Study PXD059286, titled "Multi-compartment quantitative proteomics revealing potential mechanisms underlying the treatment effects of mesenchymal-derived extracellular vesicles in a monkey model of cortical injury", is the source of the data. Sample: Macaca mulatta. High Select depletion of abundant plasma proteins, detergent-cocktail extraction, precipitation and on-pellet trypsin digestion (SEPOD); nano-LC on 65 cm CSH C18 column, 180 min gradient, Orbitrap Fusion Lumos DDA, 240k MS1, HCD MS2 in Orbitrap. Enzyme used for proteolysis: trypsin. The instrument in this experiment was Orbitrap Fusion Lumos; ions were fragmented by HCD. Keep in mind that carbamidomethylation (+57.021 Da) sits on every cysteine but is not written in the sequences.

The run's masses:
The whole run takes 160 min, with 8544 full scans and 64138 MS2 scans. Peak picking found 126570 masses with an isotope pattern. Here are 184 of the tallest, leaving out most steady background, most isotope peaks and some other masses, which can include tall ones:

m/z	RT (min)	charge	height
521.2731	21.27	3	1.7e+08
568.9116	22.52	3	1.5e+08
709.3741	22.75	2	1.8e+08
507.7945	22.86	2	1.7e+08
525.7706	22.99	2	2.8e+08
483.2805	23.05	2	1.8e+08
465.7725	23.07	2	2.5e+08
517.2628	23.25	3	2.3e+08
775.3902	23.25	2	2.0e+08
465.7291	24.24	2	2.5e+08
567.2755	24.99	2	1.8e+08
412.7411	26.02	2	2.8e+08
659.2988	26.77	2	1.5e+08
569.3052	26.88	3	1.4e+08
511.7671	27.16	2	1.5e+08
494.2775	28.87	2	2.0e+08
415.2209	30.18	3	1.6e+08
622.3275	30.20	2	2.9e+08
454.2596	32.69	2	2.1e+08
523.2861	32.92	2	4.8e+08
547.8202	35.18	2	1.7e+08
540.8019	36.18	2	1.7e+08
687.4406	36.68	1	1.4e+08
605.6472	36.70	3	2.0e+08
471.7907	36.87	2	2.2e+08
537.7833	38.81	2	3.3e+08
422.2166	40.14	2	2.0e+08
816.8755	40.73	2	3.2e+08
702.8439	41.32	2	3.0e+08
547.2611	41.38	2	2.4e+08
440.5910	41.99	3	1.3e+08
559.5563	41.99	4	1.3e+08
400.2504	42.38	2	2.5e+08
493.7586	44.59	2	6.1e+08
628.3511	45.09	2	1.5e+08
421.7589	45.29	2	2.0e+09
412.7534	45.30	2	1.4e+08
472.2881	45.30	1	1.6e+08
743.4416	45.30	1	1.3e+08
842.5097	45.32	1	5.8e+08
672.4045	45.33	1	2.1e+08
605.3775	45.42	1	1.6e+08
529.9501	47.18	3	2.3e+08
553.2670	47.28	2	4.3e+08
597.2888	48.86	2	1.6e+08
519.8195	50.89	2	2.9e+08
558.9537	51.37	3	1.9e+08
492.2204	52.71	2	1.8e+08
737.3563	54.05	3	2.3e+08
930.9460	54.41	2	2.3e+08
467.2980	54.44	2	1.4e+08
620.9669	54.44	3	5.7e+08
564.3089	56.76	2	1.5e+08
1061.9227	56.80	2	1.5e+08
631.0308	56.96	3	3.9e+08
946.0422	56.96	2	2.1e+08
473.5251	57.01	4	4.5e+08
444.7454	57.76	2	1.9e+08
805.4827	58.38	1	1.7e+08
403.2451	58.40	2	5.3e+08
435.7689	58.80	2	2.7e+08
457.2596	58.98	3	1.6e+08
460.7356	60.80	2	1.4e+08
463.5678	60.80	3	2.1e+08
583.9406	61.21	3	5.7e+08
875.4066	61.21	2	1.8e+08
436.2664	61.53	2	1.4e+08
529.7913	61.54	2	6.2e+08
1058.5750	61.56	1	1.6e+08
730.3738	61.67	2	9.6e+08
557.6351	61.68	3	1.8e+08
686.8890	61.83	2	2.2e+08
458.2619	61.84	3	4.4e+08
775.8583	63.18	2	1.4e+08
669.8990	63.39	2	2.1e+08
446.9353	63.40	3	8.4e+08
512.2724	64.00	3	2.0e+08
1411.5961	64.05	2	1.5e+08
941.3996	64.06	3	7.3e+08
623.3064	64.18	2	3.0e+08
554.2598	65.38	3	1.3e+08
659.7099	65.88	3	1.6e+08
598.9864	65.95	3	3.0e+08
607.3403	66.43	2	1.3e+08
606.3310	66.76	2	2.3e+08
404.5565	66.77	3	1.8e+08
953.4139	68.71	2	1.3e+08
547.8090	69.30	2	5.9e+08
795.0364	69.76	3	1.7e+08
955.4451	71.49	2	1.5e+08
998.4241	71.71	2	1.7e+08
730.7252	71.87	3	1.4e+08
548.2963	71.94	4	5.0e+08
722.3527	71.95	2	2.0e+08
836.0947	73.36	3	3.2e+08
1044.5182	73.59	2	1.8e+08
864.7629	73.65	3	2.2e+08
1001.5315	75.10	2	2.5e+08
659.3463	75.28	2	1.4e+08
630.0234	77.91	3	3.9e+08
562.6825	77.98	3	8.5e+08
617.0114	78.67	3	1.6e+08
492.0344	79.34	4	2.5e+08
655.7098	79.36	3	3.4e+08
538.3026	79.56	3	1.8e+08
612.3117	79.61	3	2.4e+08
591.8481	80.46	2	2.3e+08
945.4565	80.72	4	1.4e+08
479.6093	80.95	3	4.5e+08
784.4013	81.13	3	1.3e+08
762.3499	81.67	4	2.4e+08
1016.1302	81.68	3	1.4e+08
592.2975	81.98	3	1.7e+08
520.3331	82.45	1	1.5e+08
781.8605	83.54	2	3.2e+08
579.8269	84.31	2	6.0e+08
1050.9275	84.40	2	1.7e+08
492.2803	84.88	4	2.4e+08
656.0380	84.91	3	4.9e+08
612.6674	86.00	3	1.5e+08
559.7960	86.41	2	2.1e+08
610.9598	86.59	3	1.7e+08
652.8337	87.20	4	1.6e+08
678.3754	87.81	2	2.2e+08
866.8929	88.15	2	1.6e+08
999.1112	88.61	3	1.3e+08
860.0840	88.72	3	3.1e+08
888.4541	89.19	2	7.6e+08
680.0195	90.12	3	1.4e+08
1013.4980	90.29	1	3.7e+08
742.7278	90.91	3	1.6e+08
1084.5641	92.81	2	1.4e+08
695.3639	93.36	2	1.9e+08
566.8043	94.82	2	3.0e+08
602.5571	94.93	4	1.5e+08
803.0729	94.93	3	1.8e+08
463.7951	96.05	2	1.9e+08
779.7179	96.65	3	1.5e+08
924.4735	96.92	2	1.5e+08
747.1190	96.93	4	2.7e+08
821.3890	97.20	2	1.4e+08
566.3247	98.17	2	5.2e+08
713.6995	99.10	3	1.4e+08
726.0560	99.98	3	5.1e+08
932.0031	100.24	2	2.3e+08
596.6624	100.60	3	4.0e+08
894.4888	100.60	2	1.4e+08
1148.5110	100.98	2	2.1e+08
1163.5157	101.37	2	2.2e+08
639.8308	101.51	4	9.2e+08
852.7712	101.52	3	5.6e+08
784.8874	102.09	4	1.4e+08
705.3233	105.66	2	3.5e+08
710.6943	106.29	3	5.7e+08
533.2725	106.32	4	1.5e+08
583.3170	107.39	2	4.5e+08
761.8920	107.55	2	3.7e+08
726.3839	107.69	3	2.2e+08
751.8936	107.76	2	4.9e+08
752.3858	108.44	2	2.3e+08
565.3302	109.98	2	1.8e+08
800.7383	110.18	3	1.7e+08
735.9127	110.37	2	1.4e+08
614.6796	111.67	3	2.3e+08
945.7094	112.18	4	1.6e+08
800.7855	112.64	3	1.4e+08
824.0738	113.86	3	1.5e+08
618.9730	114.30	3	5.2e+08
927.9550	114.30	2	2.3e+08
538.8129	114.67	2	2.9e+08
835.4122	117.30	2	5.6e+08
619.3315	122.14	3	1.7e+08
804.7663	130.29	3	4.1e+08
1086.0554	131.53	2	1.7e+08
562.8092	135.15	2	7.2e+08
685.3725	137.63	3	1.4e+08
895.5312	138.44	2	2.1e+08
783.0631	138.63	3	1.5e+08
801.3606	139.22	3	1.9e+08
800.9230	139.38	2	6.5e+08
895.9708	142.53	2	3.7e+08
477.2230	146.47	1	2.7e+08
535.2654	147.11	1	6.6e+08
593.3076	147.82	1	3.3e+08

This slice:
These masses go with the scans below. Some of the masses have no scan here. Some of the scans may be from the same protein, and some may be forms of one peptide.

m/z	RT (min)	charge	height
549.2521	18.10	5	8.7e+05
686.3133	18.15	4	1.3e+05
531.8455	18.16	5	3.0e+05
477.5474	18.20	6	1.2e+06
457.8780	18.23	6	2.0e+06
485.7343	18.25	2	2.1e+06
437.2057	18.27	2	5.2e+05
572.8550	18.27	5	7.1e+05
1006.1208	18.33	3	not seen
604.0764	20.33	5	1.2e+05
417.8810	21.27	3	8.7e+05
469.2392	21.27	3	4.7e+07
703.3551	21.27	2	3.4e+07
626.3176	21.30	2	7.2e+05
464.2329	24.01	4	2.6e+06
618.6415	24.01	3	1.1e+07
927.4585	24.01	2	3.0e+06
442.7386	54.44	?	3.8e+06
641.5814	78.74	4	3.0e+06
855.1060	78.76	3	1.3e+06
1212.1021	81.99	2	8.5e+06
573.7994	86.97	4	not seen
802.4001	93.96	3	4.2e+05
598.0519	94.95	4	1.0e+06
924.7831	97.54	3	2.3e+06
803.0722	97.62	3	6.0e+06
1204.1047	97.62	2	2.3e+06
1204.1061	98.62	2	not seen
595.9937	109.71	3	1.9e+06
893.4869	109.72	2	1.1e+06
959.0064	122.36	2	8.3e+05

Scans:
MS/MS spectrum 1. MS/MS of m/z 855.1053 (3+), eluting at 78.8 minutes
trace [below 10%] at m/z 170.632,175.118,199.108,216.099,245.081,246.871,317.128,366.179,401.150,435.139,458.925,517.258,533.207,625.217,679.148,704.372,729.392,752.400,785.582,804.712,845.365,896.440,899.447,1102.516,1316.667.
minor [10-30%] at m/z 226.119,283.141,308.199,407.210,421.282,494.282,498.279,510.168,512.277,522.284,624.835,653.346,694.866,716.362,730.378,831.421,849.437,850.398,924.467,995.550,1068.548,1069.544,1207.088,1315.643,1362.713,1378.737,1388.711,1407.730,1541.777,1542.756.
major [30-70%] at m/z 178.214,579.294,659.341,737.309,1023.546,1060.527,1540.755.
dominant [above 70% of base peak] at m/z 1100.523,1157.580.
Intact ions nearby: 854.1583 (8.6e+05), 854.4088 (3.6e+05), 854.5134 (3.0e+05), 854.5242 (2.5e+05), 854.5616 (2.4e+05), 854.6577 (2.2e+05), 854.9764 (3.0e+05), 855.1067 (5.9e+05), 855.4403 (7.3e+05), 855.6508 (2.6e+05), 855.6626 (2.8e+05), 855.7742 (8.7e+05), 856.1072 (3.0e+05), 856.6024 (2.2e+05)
Best candidate: RDHLHGPPLPQGTPPLLPMSCSR 99%
Peak assignments:
175.118 → y1
199.108 → int TP
226.119 → int PQ
283.141 → int PQG
308.199 → int PPL
366.179 → int DHL
407.210 → b7++
421.282 → int PPLL
494.282 → a4
512.277 → b9++
522.284 → b4
579.294 → y10++
624.835 → b11++
653.346 → b12++
659.341 → b5
694.866 → b13-H2O++
716.362 → b6
737.309 → y6
752.400 → b14++
849.437 → precursor-NH3+++
850.398 → y7
924.467 → y17++
995.550 → a9
1023.546 → b9
1060.527 → y9
1069.544 → y20-NH3++
1157.580 → y10
1315.643 → y12
1388.711 → b13-H2O
1540.755 → y14

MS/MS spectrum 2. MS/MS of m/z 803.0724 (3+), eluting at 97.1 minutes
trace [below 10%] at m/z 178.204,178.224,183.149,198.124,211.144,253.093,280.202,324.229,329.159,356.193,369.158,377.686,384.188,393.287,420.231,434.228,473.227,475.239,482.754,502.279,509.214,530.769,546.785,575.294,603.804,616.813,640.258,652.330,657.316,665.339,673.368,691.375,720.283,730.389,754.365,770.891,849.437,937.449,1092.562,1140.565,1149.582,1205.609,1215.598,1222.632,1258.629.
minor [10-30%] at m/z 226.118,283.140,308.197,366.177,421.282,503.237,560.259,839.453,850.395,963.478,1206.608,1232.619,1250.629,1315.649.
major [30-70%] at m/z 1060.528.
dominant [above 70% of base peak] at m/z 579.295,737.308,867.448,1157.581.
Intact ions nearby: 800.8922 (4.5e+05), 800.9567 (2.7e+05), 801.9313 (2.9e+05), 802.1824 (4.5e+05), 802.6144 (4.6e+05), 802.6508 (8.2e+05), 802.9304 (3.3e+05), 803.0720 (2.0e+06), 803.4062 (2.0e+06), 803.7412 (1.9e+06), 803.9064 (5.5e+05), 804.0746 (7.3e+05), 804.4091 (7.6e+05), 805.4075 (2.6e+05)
Compared with scan 1, this peptide measures about 156.10 Da lighter. Shared peaks include that scan's y6, y7, y9, y10, y10++ and y12. Shifted by that mass, divided by the ion's charge: that scan's b4 to 366.177 (b3 here), b5 to 503.237 (b4 here), b6 to 560.259 (b5 here), b7++ to 329.159 (b6++ here), b9 to 867.448 (b8 here).
Best candidate: DHLHGPPLPQGTPPLLPMSCSR 99%
Peak assignments:
183.149 → int PL-CO
198.124 → int PQ-CO
211.144 → int PL
226.118 → int PQ
253.093 → b2
283.140 → int PQG
308.197 → int PPL
324.229 → int PLL
329.159 → b6++
366.177 → b3
369.158 → y6++
377.686 → b7++
384.188 → int PQGT
421.282 → int PPLL
434.228 → b8++
475.239 → a4
482.754 → b9++
503.237 → b4
509.214 → y4
530.769 → y9++
546.785 → b10++
560.259 → b5
575.294 → b11++
579.295 → y10++
616.813 → b12-H2O++
640.258 → y5
657.316 → b6
665.339 → b13-H2O++
720.283 → y6-NH3
737.308 → y6
754.365 → b7
770.891 → y14++
839.453 → a8
849.437 → b8-H2O
850.395 → y7
867.448 → b8
963.478 → y8
1060.528 → y9
1092.562 → b10
1140.565 → y10-NH3
1149.582 → b11
1157.581 → y10
1222.632 → a12
1232.619 → b12-H2O
1250.629 → b12
1258.629 → y11
1315.649 → y12

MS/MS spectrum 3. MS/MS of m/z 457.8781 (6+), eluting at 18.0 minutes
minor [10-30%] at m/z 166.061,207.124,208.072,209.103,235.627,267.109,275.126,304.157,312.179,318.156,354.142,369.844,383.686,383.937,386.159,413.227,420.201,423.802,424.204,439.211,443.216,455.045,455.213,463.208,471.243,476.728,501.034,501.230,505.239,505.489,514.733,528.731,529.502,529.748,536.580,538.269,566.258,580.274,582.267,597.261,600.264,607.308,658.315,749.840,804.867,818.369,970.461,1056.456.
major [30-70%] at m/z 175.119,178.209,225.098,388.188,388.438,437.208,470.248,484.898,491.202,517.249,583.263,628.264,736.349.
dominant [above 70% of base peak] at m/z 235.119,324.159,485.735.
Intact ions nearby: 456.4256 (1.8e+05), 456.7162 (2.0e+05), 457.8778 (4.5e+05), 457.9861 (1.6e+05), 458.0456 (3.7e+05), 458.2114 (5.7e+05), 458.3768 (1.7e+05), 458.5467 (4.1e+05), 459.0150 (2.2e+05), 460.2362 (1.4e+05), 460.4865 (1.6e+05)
Best candidate: SHEHHPHGHHPHAHHPHEHGTHR 99%
Peak assignments:
175.119 → y1
207.124 → int HP-CO
209.103 → int HA
225.098 → b2
235.119 → int HP
235.627 → y4++
267.109 → int HE
275.126 → int HH
304.157 → y5++
312.179 → y2
324.159 → y8+++
354.142 → b3
369.844 → y9+++
413.227 → y3
437.208 → y7++
439.211 → y11+++
443.216 → int HPHA
455.045 → precursor-NH3^6
455.213 → precursor-NH3^6 isotope
463.208 → a4
470.248 → y4
476.728 → y8-H2O++
484.898 → y12+++
485.735 → y8++
491.202 → b4
517.249 → y13+++
528.731 → b9++
566.258 → int PHGHH
580.274 → int PHAHH
597.261 → b10++
600.264 → a5
607.308 → y5
628.264 → b5
658.315 → y11++
736.349 → y6
749.840 → b13++
818.369 → b14++
970.461 → y8
1056.456 → b9

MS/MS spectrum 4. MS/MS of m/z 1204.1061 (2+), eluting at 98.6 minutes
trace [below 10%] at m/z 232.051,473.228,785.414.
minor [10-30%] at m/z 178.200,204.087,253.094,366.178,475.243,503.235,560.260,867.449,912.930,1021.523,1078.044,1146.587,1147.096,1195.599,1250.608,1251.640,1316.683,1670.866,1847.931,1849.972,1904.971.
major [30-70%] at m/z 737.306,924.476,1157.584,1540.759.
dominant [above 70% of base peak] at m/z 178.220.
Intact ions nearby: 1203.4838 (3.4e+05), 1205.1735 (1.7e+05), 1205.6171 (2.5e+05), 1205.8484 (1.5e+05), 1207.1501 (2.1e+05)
The same neutral mass as scan 2, at another charge. Recurring here: that scan's b2, b3, b4, b5, b8, b12, y6 and y10.
Best candidate: DHLHGPPLPQGTPPLLPMSCSR 90%
Peak assignments:
253.094 → b2
366.178 → b3
475.243 → a4
503.235 → b4
560.260 → b5
737.306 → y6
867.449 → b8
924.476 → y17++
1021.523 → y19++
1078.044 → y20++
1146.587 → y21++
1147.096 → y21++ isotope
1157.584 → y10
1195.599 → precursor-NH3++
1250.608 → b12
1540.759 → y14
1847.931 → y17
1904.971 → y18

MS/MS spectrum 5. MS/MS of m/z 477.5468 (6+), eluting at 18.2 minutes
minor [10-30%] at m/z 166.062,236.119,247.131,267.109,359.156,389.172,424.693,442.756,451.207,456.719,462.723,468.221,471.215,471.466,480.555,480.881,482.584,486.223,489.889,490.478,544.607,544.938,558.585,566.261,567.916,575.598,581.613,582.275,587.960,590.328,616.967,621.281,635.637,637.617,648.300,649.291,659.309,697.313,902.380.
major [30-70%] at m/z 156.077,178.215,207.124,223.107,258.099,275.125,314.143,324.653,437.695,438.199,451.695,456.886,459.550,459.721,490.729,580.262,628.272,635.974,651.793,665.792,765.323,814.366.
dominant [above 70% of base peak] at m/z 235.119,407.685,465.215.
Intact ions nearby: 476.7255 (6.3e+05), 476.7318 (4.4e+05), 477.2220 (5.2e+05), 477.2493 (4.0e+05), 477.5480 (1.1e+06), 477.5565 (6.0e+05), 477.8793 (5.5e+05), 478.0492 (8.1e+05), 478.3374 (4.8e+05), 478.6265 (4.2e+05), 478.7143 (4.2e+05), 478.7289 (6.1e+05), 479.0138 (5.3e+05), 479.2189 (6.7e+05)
Best candidate: HHSHEHHPHGHHPHAHHPHEHGTH 99%
Peak assignments:
156.077 → y1
247.131 → a2
275.125 → b2
314.143 → y3
359.156 → y6++
407.685 → y7++
451.207 → y4
451.695 → b7++
465.215 → y12+++
489.889 → b12+++
566.261 → int PHGHH
567.916 → b14+++
575.598 → y15+++
580.262 → y10++
621.281 → y16+++
665.792 → b11++
697.313 → y12++
765.323 → b6
814.366 → y7
902.380 → b7

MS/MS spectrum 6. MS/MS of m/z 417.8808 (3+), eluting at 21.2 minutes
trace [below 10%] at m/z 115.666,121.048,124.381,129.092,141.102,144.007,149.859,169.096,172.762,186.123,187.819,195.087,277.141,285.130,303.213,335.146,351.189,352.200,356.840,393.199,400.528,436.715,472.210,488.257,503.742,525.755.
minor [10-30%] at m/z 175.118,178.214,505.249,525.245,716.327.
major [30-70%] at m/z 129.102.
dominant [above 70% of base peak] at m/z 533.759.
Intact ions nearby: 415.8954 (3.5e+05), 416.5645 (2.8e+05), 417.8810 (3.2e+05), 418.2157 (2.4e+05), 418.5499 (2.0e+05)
Best candidate: GKGHRPFHCR 99%
Peak assignments:
169.096 → b2-NH3
175.118 → y1
186.123 → b2
195.087 → int GH
335.146 → y2
351.189 → int GHR
436.715 → y6++
472.210 → y3
505.249 → y7++
525.245 → y8-NH3++
533.759 → y8++
716.327 → y5

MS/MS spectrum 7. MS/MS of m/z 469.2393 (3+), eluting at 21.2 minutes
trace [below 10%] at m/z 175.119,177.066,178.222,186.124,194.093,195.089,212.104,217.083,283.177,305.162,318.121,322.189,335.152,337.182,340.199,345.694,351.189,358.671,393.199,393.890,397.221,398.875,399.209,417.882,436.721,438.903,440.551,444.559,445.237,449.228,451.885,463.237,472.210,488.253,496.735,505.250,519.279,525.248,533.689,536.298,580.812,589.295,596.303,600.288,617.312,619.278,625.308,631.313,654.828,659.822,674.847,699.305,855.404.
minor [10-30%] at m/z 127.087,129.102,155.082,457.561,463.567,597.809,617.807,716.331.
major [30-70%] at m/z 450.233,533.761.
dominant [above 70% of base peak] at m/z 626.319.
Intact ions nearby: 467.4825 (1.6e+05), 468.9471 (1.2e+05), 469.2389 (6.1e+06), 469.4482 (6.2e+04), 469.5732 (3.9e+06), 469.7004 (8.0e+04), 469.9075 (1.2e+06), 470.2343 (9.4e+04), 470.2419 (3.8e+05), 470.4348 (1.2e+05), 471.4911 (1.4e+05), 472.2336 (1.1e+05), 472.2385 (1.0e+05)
Against scan 6, the neutral mass is about 154.08 Da heavier. The two peak together, so the shorter may have broken off the longer in the ion source. The peaks in common include that scan's y1, y2, y3, y5, y6++, y7++ and y8++. Shifted by that mass: scan 6's b2 to 340.199 (b4 here).
Best candidate: GPGKGHRPFHCR 99%
Peak assignments:
127.087 → a2
155.082 → b2
175.119 → y1
186.124 → int GK
194.093 → b3-H2O
195.089 → int GH
212.104 → b3
283.177 → int PGK
318.121 → y2-NH3
322.189 → b4-H2O
335.152 → y2
337.182 → b7-NH3++
340.199 → b4
345.694 → b7++
351.189 → int GHR
358.671 → y5++
397.221 → b5
398.875 → y9+++
399.209 → y9+++ isotope
417.882 → y10+++
436.721 → y6++
450.233 → y11+++
463.237 → precursor-H2O+++
463.567 → precursor-NH3+++
472.210 → y3
496.735 → y7-NH3++
505.250 → y7++
525.248 → y8-NH3++
533.761 → y8++
589.295 → y9-NH3++
597.809 → y9++
617.807 → y10-NH3++
619.278 → y4
626.319 → y10++
674.847 → y11++
699.305 → y5-NH3
716.331 → y5
855.404 → y6-NH3

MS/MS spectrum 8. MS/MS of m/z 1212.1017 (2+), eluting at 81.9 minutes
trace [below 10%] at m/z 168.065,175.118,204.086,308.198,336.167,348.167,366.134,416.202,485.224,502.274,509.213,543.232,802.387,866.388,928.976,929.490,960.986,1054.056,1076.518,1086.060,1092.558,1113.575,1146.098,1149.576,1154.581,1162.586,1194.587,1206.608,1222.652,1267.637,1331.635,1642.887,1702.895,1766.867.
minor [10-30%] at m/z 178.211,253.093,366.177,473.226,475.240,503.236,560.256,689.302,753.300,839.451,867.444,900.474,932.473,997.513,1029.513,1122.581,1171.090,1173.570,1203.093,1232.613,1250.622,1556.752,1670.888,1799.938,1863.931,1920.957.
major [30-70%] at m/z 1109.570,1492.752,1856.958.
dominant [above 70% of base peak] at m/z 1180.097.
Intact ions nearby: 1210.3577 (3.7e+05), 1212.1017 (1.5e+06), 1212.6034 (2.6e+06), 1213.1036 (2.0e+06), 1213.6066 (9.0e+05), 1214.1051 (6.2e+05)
Compared with scan 4, this peptide measures about 15.99 Da heavier. The peaks in common include that scan's b2, b3, b4, b5, b8 and b12. Moved by the same mass, divided by the ion's charge: that scan's y6 to 753.300, y10 to 1173.570, y14 to 1556.752, y17 to 1863.931, y17++ to 932.473.
Best candidate: DHLHGPPLPQGTPPLLPM[+15.9949]SCSR 99%
Peak assignments:
175.118 → y1
253.093 → b2
308.198 → int PPL
348.167 → b3-H2O
366.177 → b3
475.240 → a4
485.224 → b4-H2O
503.236 → b4
509.213 → y4
560.256 → b5
689.302 → y6-CH4SO
753.300 → y6
802.387 → y7-CH4SO
839.451 → a8
866.388 → y7
867.444 → b8
900.474 → y17-CH4SO++
932.473 → y17++
960.986 → y18++
997.513 → y19-CH4SO++
1029.513 → y19++
1054.056 → y20-CH4SO++
1076.518 → y9
1086.060 → y20++
1092.558 → b10
1109.570 → y10-CH4SO
1122.581 → y21-CH4SO++
1149.576 → b11
1154.581 → y21++
1173.570 → y10
1180.097 → precursor-CH4SO++
1203.093 → precursor-H2O++
1232.613 → b12-H2O
1250.622 → b12
1267.637 → y12-CH4SO
1331.635 → y12
1492.752 → y14-CH4SO
1556.752 → y14
1670.888 → b16
1702.895 → y16-CH4SO
1766.867 → y16
1799.938 → y17-CH4SO
1856.958 → y18-CH4SO
1863.931 → y17
1920.957 → y18

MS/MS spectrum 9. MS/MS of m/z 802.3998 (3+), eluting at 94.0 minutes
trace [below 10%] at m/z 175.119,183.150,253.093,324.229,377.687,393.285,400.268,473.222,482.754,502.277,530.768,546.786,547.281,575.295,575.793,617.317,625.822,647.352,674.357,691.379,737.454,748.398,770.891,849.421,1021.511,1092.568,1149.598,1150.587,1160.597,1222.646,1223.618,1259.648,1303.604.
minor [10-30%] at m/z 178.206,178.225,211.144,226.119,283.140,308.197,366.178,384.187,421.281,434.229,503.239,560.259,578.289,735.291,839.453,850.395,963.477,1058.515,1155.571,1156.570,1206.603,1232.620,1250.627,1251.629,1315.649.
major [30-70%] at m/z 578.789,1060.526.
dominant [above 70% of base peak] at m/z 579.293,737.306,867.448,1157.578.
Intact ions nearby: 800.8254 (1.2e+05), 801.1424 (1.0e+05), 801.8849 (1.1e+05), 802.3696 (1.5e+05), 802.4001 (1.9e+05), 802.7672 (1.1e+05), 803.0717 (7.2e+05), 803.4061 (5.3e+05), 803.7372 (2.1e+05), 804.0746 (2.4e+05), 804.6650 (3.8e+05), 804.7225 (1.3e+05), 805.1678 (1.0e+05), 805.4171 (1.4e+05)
Best candidate: DHLHGPPLPQGTPPLLPM[+15.9949]S[-18.0106]CSR 45%; DHLHGPPLPQGTPPLLPM[+15.9949]SCS[-18.0106]R 45%; anything else 10%
Peak assignments, assuming the first:
175.119 → y1
253.093 → b2
283.140 → int PQG
308.197 → int PPL
324.229 → int PLL
366.178 → b3
377.687 → b7++
384.187 → int PQGT
421.281 → int PPLL
434.229 → b8++
482.754 → b9++
503.239 → b4
546.786 → b10++
560.259 → b5
575.295 → b11++
575.793 → b11++ isotope
578.289 → y10++
625.822 → b12++
735.291 → y6
770.891 → b15-NH3++
839.453 → a8
867.448 → b8
1058.515 → y9
1092.568 → b10
1149.598 → b11
1155.571 → y10
1156.570 → y10 isotope
1232.620 → b12-H2O
1250.627 → b12
1251.629 → b12 isotope

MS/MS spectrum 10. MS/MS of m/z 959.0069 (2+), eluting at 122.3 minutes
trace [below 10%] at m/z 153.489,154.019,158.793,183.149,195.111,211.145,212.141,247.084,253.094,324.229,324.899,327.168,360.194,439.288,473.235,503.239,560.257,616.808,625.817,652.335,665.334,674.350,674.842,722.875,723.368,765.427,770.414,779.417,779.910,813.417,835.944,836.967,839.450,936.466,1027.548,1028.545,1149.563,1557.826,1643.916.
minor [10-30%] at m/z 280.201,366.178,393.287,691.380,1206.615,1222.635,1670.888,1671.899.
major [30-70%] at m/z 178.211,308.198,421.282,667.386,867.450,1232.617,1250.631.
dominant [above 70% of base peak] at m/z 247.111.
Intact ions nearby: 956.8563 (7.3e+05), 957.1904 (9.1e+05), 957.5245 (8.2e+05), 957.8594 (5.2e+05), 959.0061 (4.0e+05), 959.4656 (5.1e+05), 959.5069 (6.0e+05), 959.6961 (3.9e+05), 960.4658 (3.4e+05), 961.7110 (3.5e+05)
Relative to scan 2, the neutral mass is about 490.20 Da lighter. The peaks in common include that scan's b2, b3, b4, b5, b8, b11 and b12. Shifted by that mass: that scan's y6 to 247.111 (y2 here), y7 to 360.194 (y3 here), y10 to 667.386 (y6 here).
Best candidate: DHLHGPPLPQGTPPLLPM 99%
Peak assignments:
183.149 → int PL-CO
211.145 → int PL
247.111 → y2
253.094 → b2
308.198 → int PPL
324.229 → int PLL
360.194 → y3
366.178 → b3
421.282 → int PPLL
503.239 → b4
560.257 → b5
616.808 → b12-H2O++
625.817 → b12++
665.334 → b13-H2O++
667.386 → y6
674.350 → b13++
722.875 → b14++
770.414 → b15-H2O++
779.417 → b15++
835.944 → b16++
839.450 → a8
867.450 → b8
1149.563 → b11
1222.635 → a12
1232.617 → b12-H2O
1250.631 → b12
1557.826 → b15
1670.888 → b16
1671.899 → b16 isotope

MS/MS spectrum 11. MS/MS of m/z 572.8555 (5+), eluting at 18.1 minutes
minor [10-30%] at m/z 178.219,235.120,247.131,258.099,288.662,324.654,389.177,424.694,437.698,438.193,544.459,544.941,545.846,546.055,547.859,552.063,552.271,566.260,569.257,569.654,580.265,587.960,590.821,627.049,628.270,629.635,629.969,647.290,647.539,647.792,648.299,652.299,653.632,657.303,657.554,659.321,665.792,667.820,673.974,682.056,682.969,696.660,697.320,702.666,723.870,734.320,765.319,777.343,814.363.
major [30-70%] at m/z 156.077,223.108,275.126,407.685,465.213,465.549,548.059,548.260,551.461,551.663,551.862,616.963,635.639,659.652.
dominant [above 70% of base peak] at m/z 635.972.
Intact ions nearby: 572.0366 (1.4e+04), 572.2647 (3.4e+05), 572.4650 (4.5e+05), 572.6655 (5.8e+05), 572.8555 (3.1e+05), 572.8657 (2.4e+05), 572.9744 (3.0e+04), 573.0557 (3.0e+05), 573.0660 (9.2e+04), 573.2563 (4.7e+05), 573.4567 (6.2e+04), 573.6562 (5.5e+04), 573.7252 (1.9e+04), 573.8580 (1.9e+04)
The same neutral mass as scan 5, at another charge and at about the same time. Shared peaks include scan 5's b6, b11++, y1, y7, y7++, y10++, y12++ and y12+++.
Best candidate: HHSHEHHPHGHHPHAHHPHEHGTH 90%
Peak assignments:
156.077 → y1
247.131 → a2
275.126 → b2
407.685 → y7++
465.213 → y12+++
465.549 → y12+++ isotope
566.260 → int PHGHH
569.257 → precursor-H2O^5
580.265 → y10++
653.632 → y17+++
665.792 → b11++
682.969 → b17+++
697.320 → y12++
734.320 → b12++
765.319 → b6
814.363 → y7

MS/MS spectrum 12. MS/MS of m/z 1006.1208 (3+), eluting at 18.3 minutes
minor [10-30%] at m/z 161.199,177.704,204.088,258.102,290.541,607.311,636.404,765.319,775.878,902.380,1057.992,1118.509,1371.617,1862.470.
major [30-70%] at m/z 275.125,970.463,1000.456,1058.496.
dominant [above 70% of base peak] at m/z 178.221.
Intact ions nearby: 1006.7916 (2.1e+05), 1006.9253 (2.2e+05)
Compared with scan 11, this peptide measures about 156.10 Da heavier. Shared peaks include that scan's b2 and b6. Shifted by that mass: scan 11's y7 to 970.463 (y8 here).
Best candidate: HHSHEHHPHGHHPHAHHPHEHGTHR 60%; anything else 40%
Peak assignments:
275.125 → b2
607.311 → y5
765.319 → b6
902.380 → b7
970.463 → y8
1000.456 → precursor-NH3+++
1057.992 → y18++
1058.496 → y18++ isotope
1371.617 → y23++

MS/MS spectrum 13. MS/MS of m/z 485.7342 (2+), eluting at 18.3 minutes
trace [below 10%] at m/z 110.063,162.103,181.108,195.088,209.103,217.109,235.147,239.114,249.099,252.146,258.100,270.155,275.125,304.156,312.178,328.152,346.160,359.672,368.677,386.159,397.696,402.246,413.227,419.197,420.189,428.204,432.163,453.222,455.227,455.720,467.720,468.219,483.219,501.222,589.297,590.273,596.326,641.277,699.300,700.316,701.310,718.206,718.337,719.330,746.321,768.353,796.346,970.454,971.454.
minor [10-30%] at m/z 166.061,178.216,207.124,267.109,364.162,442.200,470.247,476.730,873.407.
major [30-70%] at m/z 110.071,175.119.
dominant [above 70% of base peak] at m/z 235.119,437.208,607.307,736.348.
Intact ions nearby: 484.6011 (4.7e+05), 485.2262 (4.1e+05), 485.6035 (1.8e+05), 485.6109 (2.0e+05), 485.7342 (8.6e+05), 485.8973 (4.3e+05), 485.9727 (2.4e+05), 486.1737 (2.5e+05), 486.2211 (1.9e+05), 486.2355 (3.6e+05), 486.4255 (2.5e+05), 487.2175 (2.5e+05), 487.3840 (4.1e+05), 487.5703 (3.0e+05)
Relative to scan 3, the neutral mass is about 1771.77 Da lighter. The two peak together, so the shorter may have broken off the longer in the ion source. Shared peaks include scan 3's y1, y2, y3, y4, y5, y5++, y6 and y7++.
Best candidate: PHEHGTHR 99%
Peak assignments:
110.071 → H immonium
175.119 → y1
195.088 → int HG
207.124 → a2
217.109 → b2-H2O
235.119 → b2
239.114 → int TH
249.099 → int HE-H2O
267.109 → int HE
304.156 → y5++
312.178 → y2
359.672 → y6-H2O++
364.162 → b3
368.677 → y6++
413.227 → y3
428.204 → y7-H2O++
437.208 → y7++
453.222 → y4-NH3
470.247 → y4
476.730 → precursor-H2O++
501.222 → b4
589.297 → y5-H2O
607.307 → y5
641.277 → b6-H2O
718.337 → y6-H2O
736.348 → y6
768.353 → a7
796.346 → b7
873.407 → y7
970.454 → precursor

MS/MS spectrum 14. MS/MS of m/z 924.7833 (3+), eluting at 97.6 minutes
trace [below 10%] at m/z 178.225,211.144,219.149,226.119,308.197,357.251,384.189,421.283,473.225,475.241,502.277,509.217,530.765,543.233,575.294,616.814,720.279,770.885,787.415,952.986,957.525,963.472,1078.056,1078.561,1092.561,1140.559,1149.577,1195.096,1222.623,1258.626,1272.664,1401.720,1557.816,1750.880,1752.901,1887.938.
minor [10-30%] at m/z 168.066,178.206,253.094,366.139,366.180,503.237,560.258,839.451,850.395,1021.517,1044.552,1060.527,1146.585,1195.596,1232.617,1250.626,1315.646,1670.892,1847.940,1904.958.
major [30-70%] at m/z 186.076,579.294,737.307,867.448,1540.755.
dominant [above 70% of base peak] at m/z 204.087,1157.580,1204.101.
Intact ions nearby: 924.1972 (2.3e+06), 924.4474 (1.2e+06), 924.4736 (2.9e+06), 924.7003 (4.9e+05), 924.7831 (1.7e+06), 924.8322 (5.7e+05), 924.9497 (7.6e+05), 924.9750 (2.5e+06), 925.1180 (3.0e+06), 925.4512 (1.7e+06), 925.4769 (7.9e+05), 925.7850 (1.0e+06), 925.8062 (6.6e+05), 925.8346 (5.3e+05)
Best candidate: DHLHGPPLPQGTPPLLPMSCSR, carrying O-linked sugar of composition HexNAc1Hex1 (+365.132 Da) at an undetermined site 90%
Peak assignments:
168.066 → HexNAc-2H2O oxonium
186.076 → HexNAc-H2O oxonium
204.087 → HexNAc oxonium
211.144 → int PL
226.119 → int PQ
253.094 → b2
308.197 → int PPL
366.139 → HexHexNAc oxonium
366.180 → b3
384.189 → int PQGT
421.283 → int PPLL
475.241 → a4
503.237 → b4
509.217 → y4
530.765 → y9++
560.258 → b5
575.294 → b11++
579.294 → y10++
616.814 → b12-H2O++
720.279 → y6-NH3
737.307 → y6
770.885 → y14++
839.451 → a8
850.395 → y7
867.448 → b8
952.986 → y18++
963.472 → y8
1021.517 → y19++
1060.527 → y9
1078.056 → y20++
1078.561 → y20++ isotope
1092.561 → b10
1140.559 → y10-NH3
1146.585 → y21++
1149.577 → b11
1157.580 → y10
1204.101 → Y0++
1222.623 → a12
1232.617 → b12-H2O
1250.626 → b12
1258.626 → y11
1315.646 → y12
1540.755 → y14
1557.816 → b15
1670.892 → b16
1750.880 → y16
1847.940 → y17
1887.938 → y18-NH3
1904.958 → y18

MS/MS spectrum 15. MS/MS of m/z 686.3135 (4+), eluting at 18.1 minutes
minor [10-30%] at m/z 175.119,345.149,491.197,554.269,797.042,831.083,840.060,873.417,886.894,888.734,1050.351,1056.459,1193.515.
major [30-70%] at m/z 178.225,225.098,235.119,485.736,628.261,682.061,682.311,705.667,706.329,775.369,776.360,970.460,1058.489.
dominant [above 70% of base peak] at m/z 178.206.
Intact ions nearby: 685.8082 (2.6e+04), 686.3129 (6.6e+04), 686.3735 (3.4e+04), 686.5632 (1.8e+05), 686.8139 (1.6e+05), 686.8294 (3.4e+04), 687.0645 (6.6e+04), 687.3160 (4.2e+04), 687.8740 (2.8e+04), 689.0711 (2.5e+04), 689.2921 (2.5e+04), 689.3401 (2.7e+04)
Same neutral mass as scan 3, at another charge and at about the same time. The peaks in common include scan 3's b2, b4, b5, b9, y1, y8 and y8++.
Best candidate: SHEHHPHGHHPHAHHPHEHGTHR 90%
Peak assignments:
175.119 → y1
225.098 → b2
235.119 → int HP
485.736 → y8++
491.197 → b4
554.269 → y9++
628.261 → b5
682.061 → precursor-NH3++++
682.311 → precursor-NH3++++ isotope
705.667 → y18+++
775.369 → y13++
797.042 → y20+++
840.060 → y21+++
873.417 → y7
886.894 → b15++
970.460 → y8
1056.459 → b9
1193.515 → b10

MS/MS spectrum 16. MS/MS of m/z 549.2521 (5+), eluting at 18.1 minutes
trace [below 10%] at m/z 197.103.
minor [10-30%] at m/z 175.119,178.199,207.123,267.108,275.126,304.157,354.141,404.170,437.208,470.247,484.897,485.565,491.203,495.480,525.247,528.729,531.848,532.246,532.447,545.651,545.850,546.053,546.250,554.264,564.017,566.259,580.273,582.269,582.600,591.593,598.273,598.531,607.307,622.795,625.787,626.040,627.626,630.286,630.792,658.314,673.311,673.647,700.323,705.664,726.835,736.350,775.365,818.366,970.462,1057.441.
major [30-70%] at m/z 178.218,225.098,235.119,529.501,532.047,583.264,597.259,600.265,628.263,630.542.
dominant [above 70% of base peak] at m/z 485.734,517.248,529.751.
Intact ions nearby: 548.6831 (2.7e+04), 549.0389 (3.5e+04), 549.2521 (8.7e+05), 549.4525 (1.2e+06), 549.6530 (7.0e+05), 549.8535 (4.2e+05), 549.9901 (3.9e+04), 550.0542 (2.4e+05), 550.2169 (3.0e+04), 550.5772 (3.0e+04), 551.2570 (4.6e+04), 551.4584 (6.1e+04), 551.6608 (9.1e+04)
The same neutral mass as scan 15, in a different charge state and at about the same time. Shared peaks include scan 15's b4, b5, y1, y8, y8++, y9++, y13++ and y18+++.
Best candidate: SHEHHPHGHHPHAHHPHEHGTHR 99%
Peak assignments:
175.119 → y1
197.103 → a2
207.123 → int HP-CO
225.098 → b2
235.119 → int HP
267.108 → int HE
275.126 → int HH
304.157 → y5++
354.141 → b3
404.170 → int HEH
437.208 → y7++
470.247 → y4
484.897 → y12+++
485.734 → y8++
491.203 → b4
517.248 → y13+++
528.729 → b9++
531.848 → y22^5
532.047 → y22^5 isotope
532.246 → y22^5 2nd isotope
532.447 → y22^5 3rd isotope
545.651 → precursor-H2O^5
545.850 → precursor-NH3^5
546.053 → precursor-NH3^5 isotope
546.250 → precursor-NH3^5 2nd isotope
554.264 → y9++
566.259 → int PHGHH
580.273 → int PHAHH
591.593 → b15+++
597.259 → b10++
600.265 → a5
607.307 → y5
622.795 → y10++
627.626 → y16+++
628.263 → b5
658.314 → y11++
673.311 → y17+++
673.647 → y17+++ isotope
705.664 → y18+++
726.835 → y12++
736.350 → y6
775.365 → y13++
818.366 → b14++
970.462 → y8

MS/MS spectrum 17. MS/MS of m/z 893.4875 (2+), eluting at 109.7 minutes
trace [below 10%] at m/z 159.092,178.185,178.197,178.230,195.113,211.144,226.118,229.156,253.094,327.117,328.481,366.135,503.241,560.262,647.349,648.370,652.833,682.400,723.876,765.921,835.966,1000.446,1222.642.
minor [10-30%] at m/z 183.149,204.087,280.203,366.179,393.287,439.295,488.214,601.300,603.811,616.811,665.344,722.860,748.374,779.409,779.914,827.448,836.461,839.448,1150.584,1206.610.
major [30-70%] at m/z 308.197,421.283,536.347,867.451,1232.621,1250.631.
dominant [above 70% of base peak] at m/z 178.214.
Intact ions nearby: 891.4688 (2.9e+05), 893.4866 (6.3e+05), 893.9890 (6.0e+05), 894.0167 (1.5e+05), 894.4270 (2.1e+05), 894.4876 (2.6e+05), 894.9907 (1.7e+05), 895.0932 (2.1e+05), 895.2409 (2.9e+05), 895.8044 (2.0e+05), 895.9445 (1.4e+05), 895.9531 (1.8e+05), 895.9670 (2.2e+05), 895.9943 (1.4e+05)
Against scan 10, this peptide measures about 131.04 Da lighter. The peaks in common include that scan's b2, b3, b4, b5, b8, b12, b14++ and b15++. Shifted by that mass: that scan's y3 to 229.156 (y2 here), y6 to 536.347 (y5 here).
Best candidate: DHLHGPPLPQGTPPLLP 99%
Peak assignments:
211.144 → y2-H2O
229.156 → y2
253.094 → b2
308.197 → int PPL
366.179 → b3
421.283 → y4-H2O
439.295 → y4
503.241 → b4
536.347 → y5
560.262 → b5
616.811 → b12-H2O++
665.344 → b13-H2O++
722.860 → b14++
779.409 → b15++
779.914 → b15++ isotope
827.448 → b16-NH3++
835.966 → b16++
836.461 → b16++ isotope
867.451 → b8
1222.642 → a12
1232.621 → b12-H2O
1250.631 → b12

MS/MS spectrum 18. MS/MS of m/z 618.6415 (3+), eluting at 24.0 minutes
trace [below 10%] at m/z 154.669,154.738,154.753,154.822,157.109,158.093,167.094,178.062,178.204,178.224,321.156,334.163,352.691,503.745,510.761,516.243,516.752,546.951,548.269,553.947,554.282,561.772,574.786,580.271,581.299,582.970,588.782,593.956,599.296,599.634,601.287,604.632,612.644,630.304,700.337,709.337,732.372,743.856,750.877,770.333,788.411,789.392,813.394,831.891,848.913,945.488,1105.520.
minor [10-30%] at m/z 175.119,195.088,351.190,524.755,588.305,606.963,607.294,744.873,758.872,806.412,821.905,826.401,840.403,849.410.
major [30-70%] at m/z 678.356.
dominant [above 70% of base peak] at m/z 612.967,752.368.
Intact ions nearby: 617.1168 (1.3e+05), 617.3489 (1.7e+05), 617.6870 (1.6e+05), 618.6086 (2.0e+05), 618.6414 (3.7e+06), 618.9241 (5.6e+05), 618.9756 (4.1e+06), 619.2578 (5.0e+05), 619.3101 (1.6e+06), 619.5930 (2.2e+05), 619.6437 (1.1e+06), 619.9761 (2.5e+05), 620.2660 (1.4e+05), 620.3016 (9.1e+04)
Best candidate: GHRPFHCRQPGSVYR 99%
Peak assignments:
157.109 → y1-H2O
158.093 → y1-NH3
167.094 → a2
175.119 → y1
195.088 → b2
321.156 → y2-NH3
334.163 → b3-NH3
351.190 → b3
516.243 → b8-NH3++
524.755 → b8++
553.947 → y13+++
554.282 → y13+++ isotope
561.772 → y9++
580.271 → b9-NH3++
581.299 → y5
588.782 → b9++
599.634 → y14+++
612.644 → precursor-H2O+++
612.967 → precursor-NH3+++
630.304 → y10++
678.356 → y6
700.337 → b12-H2O++
709.337 → b12++
732.372 → b6
743.856 → y12-NH3++
752.368 → y12++
758.872 → b13++
788.411 → y7-H2O
789.392 → y7-NH3
806.412 → y7
821.905 → y13-NH3++
831.891 → b14-NH3++
840.403 → b14++
945.488 → y8-NH3
1105.520 → y9-NH3

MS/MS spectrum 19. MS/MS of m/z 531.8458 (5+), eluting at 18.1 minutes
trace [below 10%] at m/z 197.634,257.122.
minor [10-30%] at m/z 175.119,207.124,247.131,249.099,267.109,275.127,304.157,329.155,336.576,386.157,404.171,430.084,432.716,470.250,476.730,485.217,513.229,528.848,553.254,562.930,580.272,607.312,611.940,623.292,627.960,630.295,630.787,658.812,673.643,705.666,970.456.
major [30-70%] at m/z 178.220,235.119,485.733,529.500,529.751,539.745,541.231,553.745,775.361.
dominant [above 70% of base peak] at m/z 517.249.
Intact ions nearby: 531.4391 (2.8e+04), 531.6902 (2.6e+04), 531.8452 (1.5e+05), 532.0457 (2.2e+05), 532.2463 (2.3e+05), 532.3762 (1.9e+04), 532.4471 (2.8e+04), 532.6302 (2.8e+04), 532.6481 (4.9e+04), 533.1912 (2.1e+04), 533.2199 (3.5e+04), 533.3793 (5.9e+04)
Compared with scan 16, the neutral mass is about 87.03 Da lighter. The peaks in common include that scan's y4, y5, y5++, y8, y8++, y13++, y13+++ and y18+++. Shifted by that mass, divided by the ion's charge: that scan's b3 to 267.109 (b2 here), b4 to 404.171 (b3 here), b5 to 541.231 (b4 here), b9++ to 485.217 (b8++ here), b10++ to 553.745 (b9++ here).
Best candidate: HEHHPHGHHPHAHHPHEHGTHR 90%
Peak assignments:
175.119 → y1
207.124 → int HP-CO
235.119 → int HP
247.131 → int HH-CO
249.099 → b2-H2O
267.109 → b2
275.127 → int HH
304.157 → y5++
386.157 → b3-H2O
404.171 → b3
470.250 → y4
476.730 → y8-H2O++
485.217 → b8++
485.733 → y8++
517.249 → y13+++
541.231 → b4
553.745 → b9++
562.930 → y14+++
580.272 → int PHAHH
607.312 → y5
705.666 → y18+++
775.361 → y13++
970.456 → y8

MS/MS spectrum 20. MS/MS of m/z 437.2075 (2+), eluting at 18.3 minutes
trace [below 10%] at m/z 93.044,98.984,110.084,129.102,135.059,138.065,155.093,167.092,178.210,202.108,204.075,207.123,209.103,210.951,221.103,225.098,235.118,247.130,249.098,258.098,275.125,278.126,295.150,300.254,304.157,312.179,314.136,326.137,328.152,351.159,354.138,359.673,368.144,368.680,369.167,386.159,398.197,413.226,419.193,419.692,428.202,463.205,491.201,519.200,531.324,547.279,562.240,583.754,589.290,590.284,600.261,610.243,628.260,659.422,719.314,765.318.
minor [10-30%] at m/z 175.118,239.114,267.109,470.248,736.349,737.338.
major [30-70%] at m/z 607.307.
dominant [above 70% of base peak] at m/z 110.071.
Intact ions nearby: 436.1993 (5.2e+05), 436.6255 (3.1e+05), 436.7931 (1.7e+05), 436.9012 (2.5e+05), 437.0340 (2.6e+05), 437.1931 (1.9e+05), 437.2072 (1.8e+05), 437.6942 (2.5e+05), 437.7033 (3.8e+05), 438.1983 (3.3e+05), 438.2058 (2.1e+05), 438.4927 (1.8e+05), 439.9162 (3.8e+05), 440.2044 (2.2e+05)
Against scan 13, the neutral mass is about 97.05 Da lighter. The two peak together, so the shorter may have broken off the longer in the ion source. Recurring here: that scan's y1, y2, y3, y4, y5, y5++, y6 and y6++. Shifted by that mass: scan 13's b3 to 267.109 (b2 here).
Best candidate: HEHGTHR 99%
Peak assignments:
110.071 → H immonium
175.118 → y1
239.114 → a2
249.098 → b2-H2O
267.109 → b2
295.150 → y2-NH3
304.157 → y5++
312.179 → y2
359.673 → y6-H2O++
368.680 → y6++
386.159 → b3-H2O
413.226 → y3
428.202 → precursor-H2O++
470.248 → y4
562.240 → b5
590.284 → y5-NH3
607.307 → y5
736.349 → y6

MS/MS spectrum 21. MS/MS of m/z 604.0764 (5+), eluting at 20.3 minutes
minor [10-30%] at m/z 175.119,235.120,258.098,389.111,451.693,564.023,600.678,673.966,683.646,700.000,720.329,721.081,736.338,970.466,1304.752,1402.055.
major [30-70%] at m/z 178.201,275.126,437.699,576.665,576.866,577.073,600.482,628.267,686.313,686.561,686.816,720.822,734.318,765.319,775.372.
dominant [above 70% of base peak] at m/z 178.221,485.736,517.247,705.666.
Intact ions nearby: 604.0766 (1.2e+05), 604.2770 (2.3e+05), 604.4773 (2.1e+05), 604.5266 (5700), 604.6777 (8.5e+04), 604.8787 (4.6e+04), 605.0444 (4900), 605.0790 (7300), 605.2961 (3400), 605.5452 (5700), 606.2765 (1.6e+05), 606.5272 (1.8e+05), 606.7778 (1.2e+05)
Against scan 11, the neutral mass is about 156.10 Da heavier. Shared peaks include scan 11's b2, b6 and b12++. Shifted by that mass, divided by the ion's charge: that scan's y7 to 970.466 (y8 here), y7++ to 485.736 (y8++ here), y12++ to 775.372 (y13++ here), y12+++ to 517.247 (y13+++ here), y17+++ to 705.666 (y18+++ here).
Best candidate: HHSHEHHPHGHHPHAHHPHEHGTHR 90%
Peak assignments:
175.119 → y1
235.120 → int HP
275.126 → b2
451.693 → b7++
485.736 → y8++
517.247 → y13+++
576.665 → y24^5
576.866 → y24^5 isotope
600.482 → precursor-H2O^5
600.678 → precursor-NH3^5
628.267 → b5
705.666 → y18+++
734.318 → b12++
765.319 → b6
775.372 → y13++
970.466 → y8

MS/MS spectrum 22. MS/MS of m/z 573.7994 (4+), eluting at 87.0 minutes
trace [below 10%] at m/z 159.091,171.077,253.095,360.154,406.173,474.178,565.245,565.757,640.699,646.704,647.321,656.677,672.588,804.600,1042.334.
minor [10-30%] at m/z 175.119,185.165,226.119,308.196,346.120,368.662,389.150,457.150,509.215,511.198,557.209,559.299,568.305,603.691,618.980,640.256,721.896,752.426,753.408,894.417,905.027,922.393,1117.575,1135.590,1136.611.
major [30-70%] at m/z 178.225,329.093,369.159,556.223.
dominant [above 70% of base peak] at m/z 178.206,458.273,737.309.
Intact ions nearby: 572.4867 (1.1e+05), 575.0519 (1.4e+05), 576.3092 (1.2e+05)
Against scan 2, the neutral mass is about 115.03 Da lighter. Recurring here: scan 2's y4, y5, y6 and y6++. Moved by the same mass: scan 2's b8 to 752.426 (b7 here).
Best candidate: HLHGPPLPQGTPPLLPMSCSR 90%
Peak assignments:
175.119 → y1
308.196 → int PPL
360.154 → y6-H2O++
369.159 → y6++
509.215 → y4
559.299 → b11-H2O++
568.305 → b11++
640.256 → y5
721.896 → b14++
737.309 → y6
752.426 → b7

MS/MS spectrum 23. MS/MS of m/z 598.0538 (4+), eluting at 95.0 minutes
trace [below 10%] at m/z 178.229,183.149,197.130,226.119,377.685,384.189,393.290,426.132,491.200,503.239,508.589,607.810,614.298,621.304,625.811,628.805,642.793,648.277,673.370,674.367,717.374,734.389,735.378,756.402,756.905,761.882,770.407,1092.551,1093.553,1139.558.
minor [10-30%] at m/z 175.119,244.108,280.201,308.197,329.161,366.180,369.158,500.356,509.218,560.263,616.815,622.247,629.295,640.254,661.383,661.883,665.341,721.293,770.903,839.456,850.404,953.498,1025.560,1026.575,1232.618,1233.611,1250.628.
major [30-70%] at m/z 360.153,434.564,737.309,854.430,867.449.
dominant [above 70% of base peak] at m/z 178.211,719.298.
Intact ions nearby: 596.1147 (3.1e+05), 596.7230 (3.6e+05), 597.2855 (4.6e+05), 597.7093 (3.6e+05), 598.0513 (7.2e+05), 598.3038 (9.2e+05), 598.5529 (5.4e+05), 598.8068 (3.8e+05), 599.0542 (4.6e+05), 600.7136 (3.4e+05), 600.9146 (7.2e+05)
Best candidate: no peptide assigned

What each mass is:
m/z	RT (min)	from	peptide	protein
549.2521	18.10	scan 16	SHEHHPHGHHPHAHHPHEHGTHR	Histidine-rich glycoprotein (G7MJ28)
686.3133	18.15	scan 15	SHEHHPHGHHPHAHHPHEHGTHR	Histidine-rich glycoprotein (G7MJ28)
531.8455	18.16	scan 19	HEHHPHGHHPHAHHPHEHGTHR	Histidine-rich glycoprotein (G7MJ28)
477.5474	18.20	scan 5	HHSHEHHPHGHHPHAHHPHEHGTH	Histidine-rich glycoprotein (G7MJ28)
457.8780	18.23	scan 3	SHEHHPHGHHPHAHHPHEHGTHR	Histidine-rich glycoprotein (G7MJ28)
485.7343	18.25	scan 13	PHEHGTHR	Histidine-rich glycoprotein (G7MJ28)
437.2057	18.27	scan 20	HEHGTHR	Histidine-rich glycoprotein (G7MJ28)
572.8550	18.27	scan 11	HHSHEHHPHGHHPHAHHPHEHGTH	Histidine-rich glycoprotein (G7MJ28)
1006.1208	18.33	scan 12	HHSHEHHPHGHHPHAHHPHEHGTHR (uncertain)	Histidine-rich glycoprotein (G7MJ28), if the peptide is right
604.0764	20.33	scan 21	HHSHEHHPHGHHPHAHHPHEHGTHR	Histidine-rich glycoprotein (G7MJ28)
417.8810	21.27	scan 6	GKGHRPFHCR	Histidine-rich glycoprotein (G7MJ28)
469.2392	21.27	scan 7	GPGKGHRPFHCR	Histidine-rich glycoprotein (G7MJ28)
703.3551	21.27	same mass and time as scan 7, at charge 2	GPGKGHRPFHCR	Histidine-rich glycoprotein (G7MJ28)
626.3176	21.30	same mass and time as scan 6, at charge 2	GKGHRPFHCR	Histidine-rich glycoprotein (G7MJ28)
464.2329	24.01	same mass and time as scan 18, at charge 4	GHRPFHCRQPGSVYR	Histidine-rich glycoprotein (G7MJ28)
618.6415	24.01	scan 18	GHRPFHCRQPGSVYR	Histidine-rich glycoprotein (G7MJ28)
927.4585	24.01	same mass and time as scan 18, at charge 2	GHRPFHCRQPGSVYR	Histidine-rich glycoprotein (G7MJ28)
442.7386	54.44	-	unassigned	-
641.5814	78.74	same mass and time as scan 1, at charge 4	RDHLHGPPLPQGTPPLLPMSCSR	Histidine-rich glycoprotein (G7MJ28)
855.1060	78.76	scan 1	RDHLHGPPLPQGTPPLLPMSCSR	Histidine-rich glycoprotein (G7MJ28)
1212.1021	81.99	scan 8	DHLHGPPLPQGTPPLLPM[+15.9949]SCSR	Histidine-rich glycoprotein (G7MJ28)
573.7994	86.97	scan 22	HLHGPPLPQGTPPLLPMSCSR	Histidine-rich glycoprotein (G7MJ28)
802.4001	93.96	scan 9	DHLHGPPLPQGTPPLLPM[+15.9949]S[-18.0106]CSR (site uncertain)	Histidine-rich glycoprotein (G7MJ28)
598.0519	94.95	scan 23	unassigned	-
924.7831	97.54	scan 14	DHLHGPPLPQGTPPLLPMSCSR and O-linked sugar of composition HexNAc1Hex1 (+365.132 Da), position not fixed by the fragments	Histidine-rich glycoprotein (G7MJ28)
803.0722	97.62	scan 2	DHLHGPPLPQGTPPLLPMSCSR	Histidine-rich glycoprotein (G7MJ28)
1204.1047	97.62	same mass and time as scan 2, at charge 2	DHLHGPPLPQGTPPLLPMSCSR	Histidine-rich glycoprotein (G7MJ28)
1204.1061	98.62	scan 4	DHLHGPPLPQGTPPLLPMSCSR	Histidine-rich glycoprotein (G7MJ28)
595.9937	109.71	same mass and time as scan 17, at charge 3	DHLHGPPLPQGTPPLLP	Histidine-rich glycoprotein (G7MJ28)
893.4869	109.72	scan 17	DHLHGPPLPQGTPPLLP	Histidine-rich glycoprotein (G7MJ28)
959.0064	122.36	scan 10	DHLHGPPLPQGTPPLLPM	Histidine-rich glycoprotein (G7MJ28)

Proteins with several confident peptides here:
- Scans 1, 2, 3, 4, 5, 6, 7, 8, 9, 10, 11, 13, 14, 15, 16, 17, 18, 19, 20, 21 and 22: 14 peptides of Histidine-rich glycoprotein (EGK_11809, G7MJ28). These scans cover residues 305-327, 354-378 and 437-455 of its 520 residues. Scan 12 may belong here too.